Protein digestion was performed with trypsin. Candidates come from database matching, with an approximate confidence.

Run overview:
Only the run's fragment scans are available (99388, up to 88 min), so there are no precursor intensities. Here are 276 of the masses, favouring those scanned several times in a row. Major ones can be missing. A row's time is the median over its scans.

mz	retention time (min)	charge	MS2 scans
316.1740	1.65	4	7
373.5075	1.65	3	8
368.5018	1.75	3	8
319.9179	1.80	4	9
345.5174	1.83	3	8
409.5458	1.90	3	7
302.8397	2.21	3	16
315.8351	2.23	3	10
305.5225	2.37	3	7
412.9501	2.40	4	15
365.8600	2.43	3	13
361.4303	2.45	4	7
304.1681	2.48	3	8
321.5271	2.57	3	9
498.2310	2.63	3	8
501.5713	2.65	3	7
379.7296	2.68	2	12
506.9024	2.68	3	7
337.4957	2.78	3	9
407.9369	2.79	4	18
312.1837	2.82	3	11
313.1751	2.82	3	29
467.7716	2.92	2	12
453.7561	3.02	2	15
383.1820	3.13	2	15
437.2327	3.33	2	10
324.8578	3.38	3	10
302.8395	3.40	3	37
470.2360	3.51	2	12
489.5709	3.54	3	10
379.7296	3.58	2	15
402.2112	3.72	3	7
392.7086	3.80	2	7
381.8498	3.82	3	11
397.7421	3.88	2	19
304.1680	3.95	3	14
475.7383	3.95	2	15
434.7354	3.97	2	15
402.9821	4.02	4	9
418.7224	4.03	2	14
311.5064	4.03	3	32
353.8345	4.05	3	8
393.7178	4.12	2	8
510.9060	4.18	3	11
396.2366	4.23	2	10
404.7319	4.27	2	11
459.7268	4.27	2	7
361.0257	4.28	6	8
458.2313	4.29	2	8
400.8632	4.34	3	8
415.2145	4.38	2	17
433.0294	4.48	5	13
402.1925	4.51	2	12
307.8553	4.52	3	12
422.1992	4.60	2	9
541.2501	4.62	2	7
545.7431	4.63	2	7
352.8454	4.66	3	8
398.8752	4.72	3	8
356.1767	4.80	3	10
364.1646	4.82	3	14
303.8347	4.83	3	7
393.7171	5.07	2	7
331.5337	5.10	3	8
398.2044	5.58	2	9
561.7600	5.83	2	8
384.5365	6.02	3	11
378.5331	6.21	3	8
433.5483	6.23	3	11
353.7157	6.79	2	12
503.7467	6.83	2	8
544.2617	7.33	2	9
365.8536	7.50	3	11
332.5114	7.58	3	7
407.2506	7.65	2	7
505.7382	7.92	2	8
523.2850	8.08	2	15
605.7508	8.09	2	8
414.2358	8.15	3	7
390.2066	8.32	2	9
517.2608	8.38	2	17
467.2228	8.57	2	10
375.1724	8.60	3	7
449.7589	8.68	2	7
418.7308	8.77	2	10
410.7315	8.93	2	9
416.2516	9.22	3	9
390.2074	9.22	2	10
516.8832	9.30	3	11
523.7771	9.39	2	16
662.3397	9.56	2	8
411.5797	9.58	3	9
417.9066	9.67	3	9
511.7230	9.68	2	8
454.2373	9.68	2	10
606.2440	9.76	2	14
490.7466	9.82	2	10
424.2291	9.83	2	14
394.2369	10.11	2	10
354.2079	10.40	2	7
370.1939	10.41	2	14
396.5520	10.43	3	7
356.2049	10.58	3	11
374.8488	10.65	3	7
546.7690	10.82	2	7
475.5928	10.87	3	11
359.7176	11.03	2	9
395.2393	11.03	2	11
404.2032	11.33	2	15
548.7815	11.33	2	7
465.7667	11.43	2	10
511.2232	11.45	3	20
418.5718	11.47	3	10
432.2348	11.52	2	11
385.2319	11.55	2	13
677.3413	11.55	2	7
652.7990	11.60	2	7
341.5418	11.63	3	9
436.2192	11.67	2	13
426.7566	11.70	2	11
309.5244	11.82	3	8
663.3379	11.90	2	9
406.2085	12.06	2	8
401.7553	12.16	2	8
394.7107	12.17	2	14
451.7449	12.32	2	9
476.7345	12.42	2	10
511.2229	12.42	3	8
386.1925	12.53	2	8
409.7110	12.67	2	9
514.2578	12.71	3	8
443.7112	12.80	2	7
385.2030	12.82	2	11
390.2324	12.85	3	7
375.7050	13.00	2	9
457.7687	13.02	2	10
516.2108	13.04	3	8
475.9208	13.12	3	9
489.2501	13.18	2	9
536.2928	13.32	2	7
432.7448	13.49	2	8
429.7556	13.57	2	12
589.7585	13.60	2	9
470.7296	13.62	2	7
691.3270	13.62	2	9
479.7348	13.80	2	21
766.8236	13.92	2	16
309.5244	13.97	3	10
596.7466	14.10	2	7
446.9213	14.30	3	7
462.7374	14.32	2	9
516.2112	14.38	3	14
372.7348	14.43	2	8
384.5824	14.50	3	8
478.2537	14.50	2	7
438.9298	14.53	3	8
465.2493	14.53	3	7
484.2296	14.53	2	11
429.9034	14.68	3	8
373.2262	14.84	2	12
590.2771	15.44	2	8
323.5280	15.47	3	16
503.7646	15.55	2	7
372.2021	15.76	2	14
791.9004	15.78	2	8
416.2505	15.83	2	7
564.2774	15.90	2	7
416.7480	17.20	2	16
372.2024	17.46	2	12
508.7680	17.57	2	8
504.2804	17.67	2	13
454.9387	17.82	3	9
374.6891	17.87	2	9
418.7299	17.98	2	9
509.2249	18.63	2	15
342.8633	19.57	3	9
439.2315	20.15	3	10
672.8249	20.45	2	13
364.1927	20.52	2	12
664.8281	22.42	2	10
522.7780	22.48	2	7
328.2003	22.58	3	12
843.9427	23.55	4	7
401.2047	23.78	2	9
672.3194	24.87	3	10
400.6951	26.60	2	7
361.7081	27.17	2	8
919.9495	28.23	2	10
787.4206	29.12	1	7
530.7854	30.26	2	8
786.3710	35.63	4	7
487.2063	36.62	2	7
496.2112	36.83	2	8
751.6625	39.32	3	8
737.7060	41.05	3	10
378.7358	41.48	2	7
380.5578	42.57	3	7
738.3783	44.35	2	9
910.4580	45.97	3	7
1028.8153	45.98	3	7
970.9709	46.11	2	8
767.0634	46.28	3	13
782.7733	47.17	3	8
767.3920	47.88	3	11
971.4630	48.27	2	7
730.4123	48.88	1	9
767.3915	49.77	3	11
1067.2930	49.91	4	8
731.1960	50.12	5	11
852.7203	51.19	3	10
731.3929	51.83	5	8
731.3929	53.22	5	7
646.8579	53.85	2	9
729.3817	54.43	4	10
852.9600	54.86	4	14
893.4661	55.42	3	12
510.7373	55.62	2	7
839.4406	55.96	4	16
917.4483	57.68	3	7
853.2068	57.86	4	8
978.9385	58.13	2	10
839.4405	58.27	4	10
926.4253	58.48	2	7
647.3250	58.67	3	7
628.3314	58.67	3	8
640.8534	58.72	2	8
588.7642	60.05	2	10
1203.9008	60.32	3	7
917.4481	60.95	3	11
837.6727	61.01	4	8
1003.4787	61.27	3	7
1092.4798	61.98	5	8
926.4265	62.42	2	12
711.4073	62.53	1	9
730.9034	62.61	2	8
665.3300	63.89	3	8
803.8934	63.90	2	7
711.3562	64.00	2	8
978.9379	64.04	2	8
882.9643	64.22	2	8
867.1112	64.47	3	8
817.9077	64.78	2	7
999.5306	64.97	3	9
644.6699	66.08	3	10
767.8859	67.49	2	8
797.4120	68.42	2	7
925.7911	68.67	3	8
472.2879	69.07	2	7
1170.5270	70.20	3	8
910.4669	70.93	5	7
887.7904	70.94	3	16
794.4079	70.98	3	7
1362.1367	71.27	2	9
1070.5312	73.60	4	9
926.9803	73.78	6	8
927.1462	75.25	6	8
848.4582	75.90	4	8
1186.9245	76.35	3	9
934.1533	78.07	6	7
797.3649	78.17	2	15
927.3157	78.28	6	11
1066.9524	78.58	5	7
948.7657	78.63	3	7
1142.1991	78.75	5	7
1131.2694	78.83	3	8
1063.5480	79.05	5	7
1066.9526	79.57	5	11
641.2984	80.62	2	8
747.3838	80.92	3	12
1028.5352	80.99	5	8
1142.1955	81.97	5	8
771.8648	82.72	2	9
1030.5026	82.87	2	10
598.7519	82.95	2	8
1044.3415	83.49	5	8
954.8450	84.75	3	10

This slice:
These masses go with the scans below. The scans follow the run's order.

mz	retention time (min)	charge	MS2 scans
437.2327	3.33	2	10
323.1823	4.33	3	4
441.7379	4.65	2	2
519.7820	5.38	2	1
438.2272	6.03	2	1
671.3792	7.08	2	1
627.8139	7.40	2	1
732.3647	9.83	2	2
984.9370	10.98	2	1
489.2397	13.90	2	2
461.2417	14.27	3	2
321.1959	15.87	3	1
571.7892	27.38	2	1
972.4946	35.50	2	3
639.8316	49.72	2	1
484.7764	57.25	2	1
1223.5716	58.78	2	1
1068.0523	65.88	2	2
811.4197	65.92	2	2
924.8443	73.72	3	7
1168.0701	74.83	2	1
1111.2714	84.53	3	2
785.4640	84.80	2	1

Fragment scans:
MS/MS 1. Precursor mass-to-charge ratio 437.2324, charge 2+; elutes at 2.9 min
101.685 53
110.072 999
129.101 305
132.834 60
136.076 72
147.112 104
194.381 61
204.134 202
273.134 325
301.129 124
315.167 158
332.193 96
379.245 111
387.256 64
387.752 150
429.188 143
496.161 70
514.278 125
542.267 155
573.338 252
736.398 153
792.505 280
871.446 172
Proposed peptide: HYGALQGK - 99%
Marked peaks:
ion	m/z
y1	147.112
y2	204.134
y3	332.193
y6	573.338
y7	736.398
b2	301.129
b4	429.188
b5	542.267
y1-18	129.101
y3-17	315.167
a2	273.134
a5	514.278
imm H	110.072
imm Y	136.076

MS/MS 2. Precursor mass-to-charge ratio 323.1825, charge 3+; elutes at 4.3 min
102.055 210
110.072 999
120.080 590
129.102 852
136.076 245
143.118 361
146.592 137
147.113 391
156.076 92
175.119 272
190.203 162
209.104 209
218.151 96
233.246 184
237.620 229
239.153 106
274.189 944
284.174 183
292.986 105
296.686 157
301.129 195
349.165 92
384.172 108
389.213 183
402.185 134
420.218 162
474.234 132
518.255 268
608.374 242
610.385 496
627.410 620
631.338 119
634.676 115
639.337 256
Proposed peptide: KAHIEDVR - 99%
Marked peaks:
ion	m/z
y1	175.119
y2	274.189
y3	389.213
y4	518.255
y5	631.338
y7^2+	420.218
imm E	102.055
imm H	110.072

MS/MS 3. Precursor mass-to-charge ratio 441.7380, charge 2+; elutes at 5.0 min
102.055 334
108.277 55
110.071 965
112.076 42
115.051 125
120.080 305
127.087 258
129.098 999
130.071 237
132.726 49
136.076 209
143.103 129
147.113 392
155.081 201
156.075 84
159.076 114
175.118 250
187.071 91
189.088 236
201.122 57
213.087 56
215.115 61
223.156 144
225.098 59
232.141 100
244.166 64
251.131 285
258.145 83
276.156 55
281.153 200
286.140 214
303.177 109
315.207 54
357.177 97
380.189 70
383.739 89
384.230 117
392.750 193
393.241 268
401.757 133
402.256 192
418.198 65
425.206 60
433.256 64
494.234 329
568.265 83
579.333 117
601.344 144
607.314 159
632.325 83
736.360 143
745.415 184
Proposed peptide: HLENIEK - 98%
Marked peaks:
ion	m/z
y1	147.113
y2	276.156
y5	632.325
y6	745.415
b3	380.189
b4	494.234
b5	607.314
b6	736.360
y2-18	258.145
a2	223.156
int LEN	357.177
imm E	102.055
imm H	110.071

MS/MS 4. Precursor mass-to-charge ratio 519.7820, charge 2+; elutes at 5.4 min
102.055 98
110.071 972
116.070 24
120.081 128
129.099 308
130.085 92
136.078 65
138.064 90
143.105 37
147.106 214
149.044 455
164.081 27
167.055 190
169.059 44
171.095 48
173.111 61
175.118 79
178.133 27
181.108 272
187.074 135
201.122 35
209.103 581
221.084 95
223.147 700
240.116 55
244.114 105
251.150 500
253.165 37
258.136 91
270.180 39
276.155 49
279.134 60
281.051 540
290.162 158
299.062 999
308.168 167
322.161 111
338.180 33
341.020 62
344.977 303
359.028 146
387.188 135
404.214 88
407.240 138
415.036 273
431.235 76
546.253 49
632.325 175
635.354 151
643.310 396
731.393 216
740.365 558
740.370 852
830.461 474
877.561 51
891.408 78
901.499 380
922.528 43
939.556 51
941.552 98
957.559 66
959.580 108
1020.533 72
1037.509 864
Proposed peptide: HAVVLDQEK - 99%
Marked peaks:
ion	m/z
y2	276.155
y3	404.214
y5	632.325
y6	731.393
y7	830.461
y8	901.499
b2	209.103
b3	308.168
b4	407.240
b6	635.354
y1-17	130.085
y3-17	387.188
b3-18	290.162
a2	181.108
int AVV	270.180
imm E	102.055
imm H	110.071

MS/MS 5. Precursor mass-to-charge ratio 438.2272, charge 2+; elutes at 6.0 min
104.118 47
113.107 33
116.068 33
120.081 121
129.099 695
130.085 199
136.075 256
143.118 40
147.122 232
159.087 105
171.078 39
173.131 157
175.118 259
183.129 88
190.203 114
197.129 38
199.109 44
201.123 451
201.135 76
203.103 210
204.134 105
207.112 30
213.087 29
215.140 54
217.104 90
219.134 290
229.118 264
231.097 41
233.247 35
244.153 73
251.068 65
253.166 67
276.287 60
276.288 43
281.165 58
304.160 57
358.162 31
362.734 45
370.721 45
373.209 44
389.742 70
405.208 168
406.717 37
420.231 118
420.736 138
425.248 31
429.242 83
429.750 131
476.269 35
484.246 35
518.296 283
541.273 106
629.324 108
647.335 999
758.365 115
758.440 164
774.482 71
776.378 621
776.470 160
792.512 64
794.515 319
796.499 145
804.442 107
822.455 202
Proposed peptide: VEELTER - 99%
Marked peaks:
ion	m/z
y1	175.118
y2	304.160
y3	405.208
y4	518.296
y5	647.335
y6	776.378
b2	229.118
b3	358.162
y5-18	629.324
y6-18	758.365
a2	201.123

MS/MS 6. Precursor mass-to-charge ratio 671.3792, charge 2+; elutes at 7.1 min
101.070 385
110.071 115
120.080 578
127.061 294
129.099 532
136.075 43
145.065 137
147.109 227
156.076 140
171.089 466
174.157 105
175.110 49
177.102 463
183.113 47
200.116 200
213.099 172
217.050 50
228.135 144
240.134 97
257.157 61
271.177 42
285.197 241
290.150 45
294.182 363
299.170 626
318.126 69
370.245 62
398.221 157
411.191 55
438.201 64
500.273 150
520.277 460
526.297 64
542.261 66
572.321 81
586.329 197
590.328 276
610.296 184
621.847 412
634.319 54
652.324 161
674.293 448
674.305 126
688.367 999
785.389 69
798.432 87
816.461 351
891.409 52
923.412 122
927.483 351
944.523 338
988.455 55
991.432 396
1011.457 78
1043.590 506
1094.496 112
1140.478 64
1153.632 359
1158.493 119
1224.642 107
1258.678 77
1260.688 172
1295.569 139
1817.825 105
Proposed peptide: VAQVQKPAPEFK - 99%
Marked peaks:
ion	m/z
y2	294.182
y4	520.277
y6	688.367
y7	816.461
y8	944.523
y9	1043.590
y10^2+	586.329
y11^2+	621.847
b3	299.170
b5	526.297
y10-18	1153.632
a3	271.177
int QV	228.135
int PAPEF	542.261
imm Q	101.070
imm F	120.080

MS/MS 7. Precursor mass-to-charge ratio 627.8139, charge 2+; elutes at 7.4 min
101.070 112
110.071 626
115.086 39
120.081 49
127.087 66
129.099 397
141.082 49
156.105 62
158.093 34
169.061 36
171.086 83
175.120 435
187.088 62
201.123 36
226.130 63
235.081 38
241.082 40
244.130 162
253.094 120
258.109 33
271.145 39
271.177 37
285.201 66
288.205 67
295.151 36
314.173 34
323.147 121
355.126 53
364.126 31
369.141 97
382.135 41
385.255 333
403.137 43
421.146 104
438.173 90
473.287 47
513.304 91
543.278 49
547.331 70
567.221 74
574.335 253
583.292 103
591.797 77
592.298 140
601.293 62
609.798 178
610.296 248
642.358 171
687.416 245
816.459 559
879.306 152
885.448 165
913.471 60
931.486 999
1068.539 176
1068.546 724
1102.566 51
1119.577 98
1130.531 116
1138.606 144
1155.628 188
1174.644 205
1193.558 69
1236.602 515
Proposed peptide: ANHDEITNAIR with an M+1 precursor - 99%
Marked peaks:
ion	m/z
y1	175.120
y2	288.205
y4	473.287
y5	574.335
y6	687.416
y7	816.459
y8	931.486
y9	1068.546
y10^2+	591.797
b3	323.147
b4	438.173
b5	567.221
y2-17	271.177
y8-18	913.471
b2-17	169.061
b4-17	421.146
a2	158.093
a3	295.151
int HD	253.094
int HDE-18	364.126
int HDE	382.135
imm H	110.071
y10^2+ isotope	592.298

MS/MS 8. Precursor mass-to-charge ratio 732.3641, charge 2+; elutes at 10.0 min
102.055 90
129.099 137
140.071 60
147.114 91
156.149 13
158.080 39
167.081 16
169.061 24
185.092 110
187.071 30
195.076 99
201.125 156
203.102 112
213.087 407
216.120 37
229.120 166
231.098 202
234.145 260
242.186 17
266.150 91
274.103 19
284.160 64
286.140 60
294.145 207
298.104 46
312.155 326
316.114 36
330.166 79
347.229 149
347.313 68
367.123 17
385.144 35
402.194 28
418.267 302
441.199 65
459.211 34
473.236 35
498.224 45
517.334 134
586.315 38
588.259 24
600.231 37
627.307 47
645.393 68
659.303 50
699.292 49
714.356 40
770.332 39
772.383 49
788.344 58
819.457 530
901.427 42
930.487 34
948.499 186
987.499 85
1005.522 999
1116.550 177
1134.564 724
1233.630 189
Proposed peptide: ETVEGESSQVALSK - 99%
Marked peaks:
ion	m/z
y1	147.114
y2	234.145
y3	347.229
y4	418.267
y5	517.334
y6	645.393
y8	819.457
y9	948.499
y10	1005.522
y11	1134.564
y12	1233.630
b2	231.098
b3	330.166
b4	459.211
y9-18	930.487
y11-18	1116.550
b2-18	213.087
b3-18	312.155
b4-18	441.199
b5-18	498.224
a1	102.055
a2	203.102
int EG-18	169.061
int EG	187.071
int TV	201.125
int VE	229.120
int GES	274.103
int VEG	286.140
int EGE-18	298.104
int EGE	316.114

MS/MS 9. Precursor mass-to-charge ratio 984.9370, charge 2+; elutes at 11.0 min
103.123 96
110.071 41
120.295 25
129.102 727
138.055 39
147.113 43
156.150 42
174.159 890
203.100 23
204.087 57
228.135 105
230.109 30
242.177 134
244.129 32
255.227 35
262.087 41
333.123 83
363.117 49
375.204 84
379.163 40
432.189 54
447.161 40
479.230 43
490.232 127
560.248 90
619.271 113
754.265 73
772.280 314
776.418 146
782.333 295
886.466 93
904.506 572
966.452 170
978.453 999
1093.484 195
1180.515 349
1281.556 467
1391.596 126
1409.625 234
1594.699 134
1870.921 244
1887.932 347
Proposed peptide: LNM[Oxidation]GQQTSDPVYEDAER - 99%
Marked peaks:
ion	m/z
y3	375.204
y4	490.232
y5	619.271
y6	782.333
y8	978.453
y9	1093.484
y10	1180.515
y11	1281.556
y12	1409.625
b2	228.135
b4	432.189
b5	560.248
b14	1594.699
y12-18	1391.596
int NM[Oxidation]	262.087
int M[Oxidation]GQ	333.123

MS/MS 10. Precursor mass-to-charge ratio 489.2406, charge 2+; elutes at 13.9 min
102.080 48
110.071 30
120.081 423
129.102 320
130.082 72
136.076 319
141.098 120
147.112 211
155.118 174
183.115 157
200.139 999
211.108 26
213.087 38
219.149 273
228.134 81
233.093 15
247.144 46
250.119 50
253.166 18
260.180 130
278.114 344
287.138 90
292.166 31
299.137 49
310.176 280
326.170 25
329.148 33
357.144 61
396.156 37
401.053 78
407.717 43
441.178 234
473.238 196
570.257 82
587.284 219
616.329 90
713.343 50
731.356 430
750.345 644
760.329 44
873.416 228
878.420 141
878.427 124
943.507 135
Proposed peptide: NIYNYYK - 99%
Marked peaks:
ion	m/z
y1	147.112
y2	310.176
y3	473.238
y4	587.284
y5	750.345
b2	228.134
y1-18	129.102
y2-18	292.166
y4-17	570.257
b2-17	211.108
a2	200.139
int YN-28	250.119
int YN	278.114
int YNY	441.178
imm Y	136.076

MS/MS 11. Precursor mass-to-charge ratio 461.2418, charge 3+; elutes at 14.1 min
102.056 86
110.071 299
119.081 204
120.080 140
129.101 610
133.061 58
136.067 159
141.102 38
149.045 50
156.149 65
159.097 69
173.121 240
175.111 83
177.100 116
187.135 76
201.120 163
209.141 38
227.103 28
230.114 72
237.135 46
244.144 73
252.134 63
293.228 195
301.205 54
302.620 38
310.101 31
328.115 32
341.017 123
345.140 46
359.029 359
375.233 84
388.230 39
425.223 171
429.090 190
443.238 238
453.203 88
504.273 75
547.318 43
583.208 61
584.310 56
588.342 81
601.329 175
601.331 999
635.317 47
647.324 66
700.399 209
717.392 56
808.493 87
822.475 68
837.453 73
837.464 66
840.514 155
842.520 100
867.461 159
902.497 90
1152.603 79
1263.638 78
Proposed peptide: TQDLSHVPESIR - 99%
Marked peaks:
ion	m/z
y3	375.233
y4	504.273
y5	601.331
y6	700.399
y7	837.453
y10	1152.603
b2	230.114
b3	345.140
y5-17	584.310
y11-17	1263.638
b3-17	328.115
imm E	102.056
imm H	110.071

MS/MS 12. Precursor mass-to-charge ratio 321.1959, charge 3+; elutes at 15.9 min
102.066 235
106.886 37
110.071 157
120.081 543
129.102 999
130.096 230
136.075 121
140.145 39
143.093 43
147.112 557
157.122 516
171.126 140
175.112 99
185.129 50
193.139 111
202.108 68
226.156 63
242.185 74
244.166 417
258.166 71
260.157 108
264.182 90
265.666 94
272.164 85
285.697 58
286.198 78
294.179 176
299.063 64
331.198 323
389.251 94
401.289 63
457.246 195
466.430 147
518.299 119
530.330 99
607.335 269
Proposed peptide: KIFEISPK - 99%
Marked peaks:
ion	m/z
y1	147.112
y2	244.166
y3	331.198
b2	242.185
b3	389.251
b4	518.299
y1-18	129.102
y2-18	226.156
imm F	120.081

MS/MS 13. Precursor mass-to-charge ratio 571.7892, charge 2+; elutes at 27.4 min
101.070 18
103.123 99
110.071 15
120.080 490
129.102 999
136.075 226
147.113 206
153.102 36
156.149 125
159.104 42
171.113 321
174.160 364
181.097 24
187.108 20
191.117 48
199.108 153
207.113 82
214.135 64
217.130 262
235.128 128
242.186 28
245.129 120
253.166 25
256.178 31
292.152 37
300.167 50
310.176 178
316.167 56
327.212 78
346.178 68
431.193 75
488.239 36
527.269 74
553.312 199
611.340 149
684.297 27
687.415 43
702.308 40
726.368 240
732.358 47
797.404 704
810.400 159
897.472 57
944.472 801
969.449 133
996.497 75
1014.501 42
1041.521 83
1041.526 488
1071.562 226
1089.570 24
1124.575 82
Proposed peptide: TPFADTSLYK - 99%
Marked peaks:
ion	m/z
y1	147.113
y2	310.176
y5	611.340
y6	726.368
y7	797.404
y8	944.472
y9	1041.526
b2	199.108
b3	346.178
y1-18	129.102
b2-18	181.097
b7-18	702.308
a2	171.113
int PF	245.129
int PFA	316.167
int PFAD	431.193
imm F	120.080
imm Y	136.075

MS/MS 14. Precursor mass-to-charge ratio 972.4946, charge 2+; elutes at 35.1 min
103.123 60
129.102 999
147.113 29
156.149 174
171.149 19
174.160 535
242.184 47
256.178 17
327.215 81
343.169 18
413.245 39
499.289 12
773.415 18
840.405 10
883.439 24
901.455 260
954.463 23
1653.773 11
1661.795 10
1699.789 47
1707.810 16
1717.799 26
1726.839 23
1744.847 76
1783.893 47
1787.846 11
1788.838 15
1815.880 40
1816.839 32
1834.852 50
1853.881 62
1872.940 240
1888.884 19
Proposed peptide: unidentified

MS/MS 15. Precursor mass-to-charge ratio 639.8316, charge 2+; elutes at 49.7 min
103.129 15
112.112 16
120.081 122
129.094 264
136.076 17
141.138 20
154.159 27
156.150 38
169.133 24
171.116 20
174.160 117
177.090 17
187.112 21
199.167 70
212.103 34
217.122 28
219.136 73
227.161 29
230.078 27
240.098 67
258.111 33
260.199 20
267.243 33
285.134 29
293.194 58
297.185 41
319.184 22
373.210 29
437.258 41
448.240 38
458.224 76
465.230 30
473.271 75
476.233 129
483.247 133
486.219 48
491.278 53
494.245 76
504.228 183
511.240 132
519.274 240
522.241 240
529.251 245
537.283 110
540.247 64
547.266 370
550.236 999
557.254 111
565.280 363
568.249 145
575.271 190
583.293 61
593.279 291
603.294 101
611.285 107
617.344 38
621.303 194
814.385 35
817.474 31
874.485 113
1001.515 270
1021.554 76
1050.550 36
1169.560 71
Proposed peptide: EQFGSLDELIK - 50%
Marked peaks:
ion	m/z
y2	260.199
y5	617.344
y7	817.474
y8	874.485
y9	1021.554
b2	258.111
b2-18	240.098
imm F	120.081

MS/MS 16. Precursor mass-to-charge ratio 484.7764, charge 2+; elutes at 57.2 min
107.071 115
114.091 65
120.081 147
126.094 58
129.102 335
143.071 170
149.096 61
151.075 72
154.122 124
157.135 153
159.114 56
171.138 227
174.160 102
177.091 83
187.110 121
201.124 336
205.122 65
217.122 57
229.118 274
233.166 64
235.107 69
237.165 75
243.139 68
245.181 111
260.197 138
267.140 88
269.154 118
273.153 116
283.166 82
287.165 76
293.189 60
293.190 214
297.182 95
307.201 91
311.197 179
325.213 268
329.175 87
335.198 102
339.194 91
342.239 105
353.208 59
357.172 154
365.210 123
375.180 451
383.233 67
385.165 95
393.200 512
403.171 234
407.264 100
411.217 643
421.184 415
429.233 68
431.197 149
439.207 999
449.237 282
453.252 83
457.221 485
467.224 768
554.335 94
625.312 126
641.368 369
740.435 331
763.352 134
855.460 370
Proposed peptide: LDVSFFIK - 99%
Marked peaks:
ion	m/z
y2	260.197
y3	407.264
y4	554.335
y5	641.368
y6	740.435
y7	855.460
b2	229.118
y1-18	129.102
y4-17^2+	269.154
a2	201.124
imm F	120.081

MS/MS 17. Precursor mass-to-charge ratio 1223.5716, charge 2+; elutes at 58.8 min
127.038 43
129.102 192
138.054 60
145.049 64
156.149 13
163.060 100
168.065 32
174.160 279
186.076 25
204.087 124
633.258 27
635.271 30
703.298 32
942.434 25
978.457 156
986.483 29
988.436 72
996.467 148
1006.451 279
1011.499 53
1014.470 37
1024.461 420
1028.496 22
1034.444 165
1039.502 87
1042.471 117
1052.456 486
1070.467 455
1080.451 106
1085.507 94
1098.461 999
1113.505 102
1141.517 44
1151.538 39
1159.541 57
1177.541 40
Proposed peptide: no confident match

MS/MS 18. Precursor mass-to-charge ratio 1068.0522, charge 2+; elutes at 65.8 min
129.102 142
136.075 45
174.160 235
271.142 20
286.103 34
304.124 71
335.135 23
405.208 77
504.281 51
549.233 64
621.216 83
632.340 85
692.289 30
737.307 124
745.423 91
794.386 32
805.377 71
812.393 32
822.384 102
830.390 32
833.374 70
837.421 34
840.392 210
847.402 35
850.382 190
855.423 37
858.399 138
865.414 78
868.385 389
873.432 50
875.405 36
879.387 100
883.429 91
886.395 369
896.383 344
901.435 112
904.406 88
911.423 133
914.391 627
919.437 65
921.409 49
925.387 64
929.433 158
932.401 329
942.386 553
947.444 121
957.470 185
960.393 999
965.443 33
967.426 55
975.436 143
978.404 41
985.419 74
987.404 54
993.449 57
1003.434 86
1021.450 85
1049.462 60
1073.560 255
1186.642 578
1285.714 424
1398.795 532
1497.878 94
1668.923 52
Proposed peptide: STDYGNVLVLDNVIQVTER - 99%
Marked peaks:
ion	m/z
y3	405.208
y4	504.281
y5	632.340
y6	745.423
y9	1073.560
y10	1186.642
y11	1285.714
y12	1398.795
y13	1497.878
y15	1668.923
b7	737.307
b8	850.382
b3-18	286.103
b6-17	621.216
b8-17	833.374
int GNV	271.142
int YGN	335.135
imm Y	136.075

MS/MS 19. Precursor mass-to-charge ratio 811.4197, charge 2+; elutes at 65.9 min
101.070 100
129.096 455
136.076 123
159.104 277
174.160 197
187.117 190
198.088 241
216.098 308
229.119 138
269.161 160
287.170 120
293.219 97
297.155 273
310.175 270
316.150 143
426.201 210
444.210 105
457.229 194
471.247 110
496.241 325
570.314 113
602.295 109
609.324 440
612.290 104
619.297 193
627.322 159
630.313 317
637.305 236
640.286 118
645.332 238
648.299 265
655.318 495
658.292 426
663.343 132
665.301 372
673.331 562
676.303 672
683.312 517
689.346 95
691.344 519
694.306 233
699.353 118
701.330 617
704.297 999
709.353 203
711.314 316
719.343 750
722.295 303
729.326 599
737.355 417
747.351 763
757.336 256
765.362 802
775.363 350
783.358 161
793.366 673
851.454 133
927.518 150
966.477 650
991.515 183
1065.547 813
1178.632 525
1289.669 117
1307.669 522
Proposed peptide: GASVEIVDEIIADYK - 99%
Marked peaks:
ion	m/z
y2	310.175
y4	496.241
y5	609.324
y7	851.454
y8	966.477
y9	1065.547
y10	1178.632
y11	1307.669
b3	216.098
b5	444.210
y11-18	1289.669
y11-18^2+	645.332
b3-18	198.088
b4-18	297.155
b5-18	426.201
a2	101.070
int SVE	316.150
int EIVD	457.229
int DEII	471.247
imm Y	136.076

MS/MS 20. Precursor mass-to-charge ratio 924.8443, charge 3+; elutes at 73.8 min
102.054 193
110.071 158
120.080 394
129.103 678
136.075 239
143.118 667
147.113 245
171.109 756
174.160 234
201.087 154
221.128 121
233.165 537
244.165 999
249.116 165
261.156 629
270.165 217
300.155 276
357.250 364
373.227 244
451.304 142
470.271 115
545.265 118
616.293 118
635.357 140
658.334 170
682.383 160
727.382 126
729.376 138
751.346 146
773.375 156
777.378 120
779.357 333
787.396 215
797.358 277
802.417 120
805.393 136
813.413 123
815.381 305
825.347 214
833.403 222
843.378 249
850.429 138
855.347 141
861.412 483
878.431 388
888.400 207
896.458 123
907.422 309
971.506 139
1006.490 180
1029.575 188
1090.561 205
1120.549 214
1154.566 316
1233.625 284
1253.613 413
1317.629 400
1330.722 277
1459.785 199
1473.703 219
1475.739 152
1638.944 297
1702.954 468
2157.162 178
Proposed peptide: VAESTQVLELPFKGDDITM[Oxidation]VLILPK - 40%
Marked peaks:
ion	m/z
y1	147.113
y2	244.165
y3	357.250
y12	1330.722
y15	1702.954
y18^2+	1029.575
b3	300.155
b6	616.293
y1-18	129.103
y15-64	1638.944
a2	143.118
imm E	102.054
imm F	120.080

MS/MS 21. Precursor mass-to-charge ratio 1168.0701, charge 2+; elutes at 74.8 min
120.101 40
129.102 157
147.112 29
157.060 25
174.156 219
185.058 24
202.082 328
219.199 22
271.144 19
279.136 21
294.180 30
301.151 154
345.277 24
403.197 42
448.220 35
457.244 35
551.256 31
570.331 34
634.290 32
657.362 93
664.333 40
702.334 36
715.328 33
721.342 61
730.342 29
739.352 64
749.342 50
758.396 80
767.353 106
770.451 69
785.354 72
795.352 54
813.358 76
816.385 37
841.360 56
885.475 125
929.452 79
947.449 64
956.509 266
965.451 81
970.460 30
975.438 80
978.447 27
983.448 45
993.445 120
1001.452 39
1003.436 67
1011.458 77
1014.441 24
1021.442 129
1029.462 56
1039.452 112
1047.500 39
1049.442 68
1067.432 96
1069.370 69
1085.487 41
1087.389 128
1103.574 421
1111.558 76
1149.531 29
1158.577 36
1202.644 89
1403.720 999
Proposed peptide: EDEQLRGITM[Oxidation]ESSAISLYFK with an M+2 precursor - 80%
Marked peaks:
ion	m/z
y1	147.112
y2	294.180
y3	457.244
y4	570.331
y5	657.362
y6	770.451
y1-18	129.102
b18-18^2+	1011.458
b19-17^2+	1085.487
precursor-17^2+	1158.577

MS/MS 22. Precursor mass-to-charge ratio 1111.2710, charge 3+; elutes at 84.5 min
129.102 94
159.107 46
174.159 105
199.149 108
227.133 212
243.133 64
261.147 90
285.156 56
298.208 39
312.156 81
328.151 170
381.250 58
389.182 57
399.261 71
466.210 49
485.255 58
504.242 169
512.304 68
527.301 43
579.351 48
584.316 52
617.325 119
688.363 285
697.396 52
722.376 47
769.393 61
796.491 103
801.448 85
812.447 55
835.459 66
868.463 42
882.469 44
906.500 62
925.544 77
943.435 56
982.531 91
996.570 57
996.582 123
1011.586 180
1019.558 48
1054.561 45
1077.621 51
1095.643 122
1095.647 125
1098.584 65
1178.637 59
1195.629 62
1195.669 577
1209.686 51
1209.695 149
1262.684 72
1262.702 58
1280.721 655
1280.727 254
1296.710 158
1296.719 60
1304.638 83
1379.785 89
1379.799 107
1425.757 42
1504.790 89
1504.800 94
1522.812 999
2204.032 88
Proposed peptide: ILATLQGVEAVNAVLESTPETPSPLIAINENK - 99%
Marked peaks:
ion	m/z
y4	504.242
y5	617.325
y6	688.363
y7	801.448
y9	1011.586
y11	1195.669
y12	1296.719
y13	1425.757
y14	1522.812
b4	399.261
b8	796.491
b9	925.544
b10	996.570
b11	1095.643
b12	1209.686
b13	1280.721
b14	1379.785
y1-18	129.102
y11-17	1178.637
y14-18	1504.800
y23-17^2+	1195.629
b4-18	381.250
b11-18	1077.621
b13-18	1262.702
int LE	243.133
int QGV	285.156
int TPE	328.151
int PSPLIA	579.351

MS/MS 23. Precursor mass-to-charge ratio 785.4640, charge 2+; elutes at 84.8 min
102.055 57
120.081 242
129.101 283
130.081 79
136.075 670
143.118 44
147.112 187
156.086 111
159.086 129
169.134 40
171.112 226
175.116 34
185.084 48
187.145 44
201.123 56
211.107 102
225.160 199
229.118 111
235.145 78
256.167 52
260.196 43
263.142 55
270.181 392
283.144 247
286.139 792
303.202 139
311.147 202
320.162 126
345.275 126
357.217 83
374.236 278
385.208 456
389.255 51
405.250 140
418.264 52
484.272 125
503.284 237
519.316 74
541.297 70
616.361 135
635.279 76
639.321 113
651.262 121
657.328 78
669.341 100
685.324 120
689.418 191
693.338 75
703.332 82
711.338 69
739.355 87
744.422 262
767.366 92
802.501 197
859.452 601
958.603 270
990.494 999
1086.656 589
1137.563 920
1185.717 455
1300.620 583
Proposed peptide: [Acetyl]-SVGVVGAGVIGLTSALK - 99%
Marked peaks:
ion	m/z
y1	147.112
y2	260.196
y4	418.264
y5	519.316
y7	689.418
y8	802.501
y12	1086.656
y13	1185.717
b2	229.118
b3	286.139
b4	385.208
b5	484.272
b6	541.297
y1-18	129.101
b2-18	211.107
a1	102.055
a2	201.123
int VGV	256.167
int GVI	270.181

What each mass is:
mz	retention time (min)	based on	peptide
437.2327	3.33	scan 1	HYGALQGK
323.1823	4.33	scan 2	KAHIEDVR
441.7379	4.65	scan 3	HLENIEK
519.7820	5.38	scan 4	HAVVLDQEK
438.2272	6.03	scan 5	VEELTER
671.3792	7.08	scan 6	VAQVQKPAPEFK
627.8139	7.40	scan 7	ANHDEITNAIR with an M+1 precursor
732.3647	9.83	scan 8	ETVEGESSQVALSK
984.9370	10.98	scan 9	LNM[Oxidation]GQQTSDPVYEDAER
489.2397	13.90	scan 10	NIYNYYK
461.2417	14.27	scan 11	TQDLSHVPESIR
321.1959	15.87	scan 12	KIFEISPK
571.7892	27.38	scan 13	TPFADTSLYK
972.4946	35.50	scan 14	not assigned
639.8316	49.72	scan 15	EQFGSLDELIK (uncertain)
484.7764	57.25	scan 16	LDVSFFIK
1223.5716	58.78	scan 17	not assigned
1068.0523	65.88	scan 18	STDYGNVLVLDNVIQVTER
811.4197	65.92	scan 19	GASVEIVDEIIADYK
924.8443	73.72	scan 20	VAESTQVLELPFKGDDITM[Oxidation]VLILPK (only a guess)
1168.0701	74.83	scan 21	EDEQLRGITM[Oxidation]ESSAISLYFK with an M+2 precursor (uncertain)
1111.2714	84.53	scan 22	ILATLQGVEAVNAVLESTPETPSPLIAINENK
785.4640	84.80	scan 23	[Acetyl]-SVGVVGAGVIGLTSALK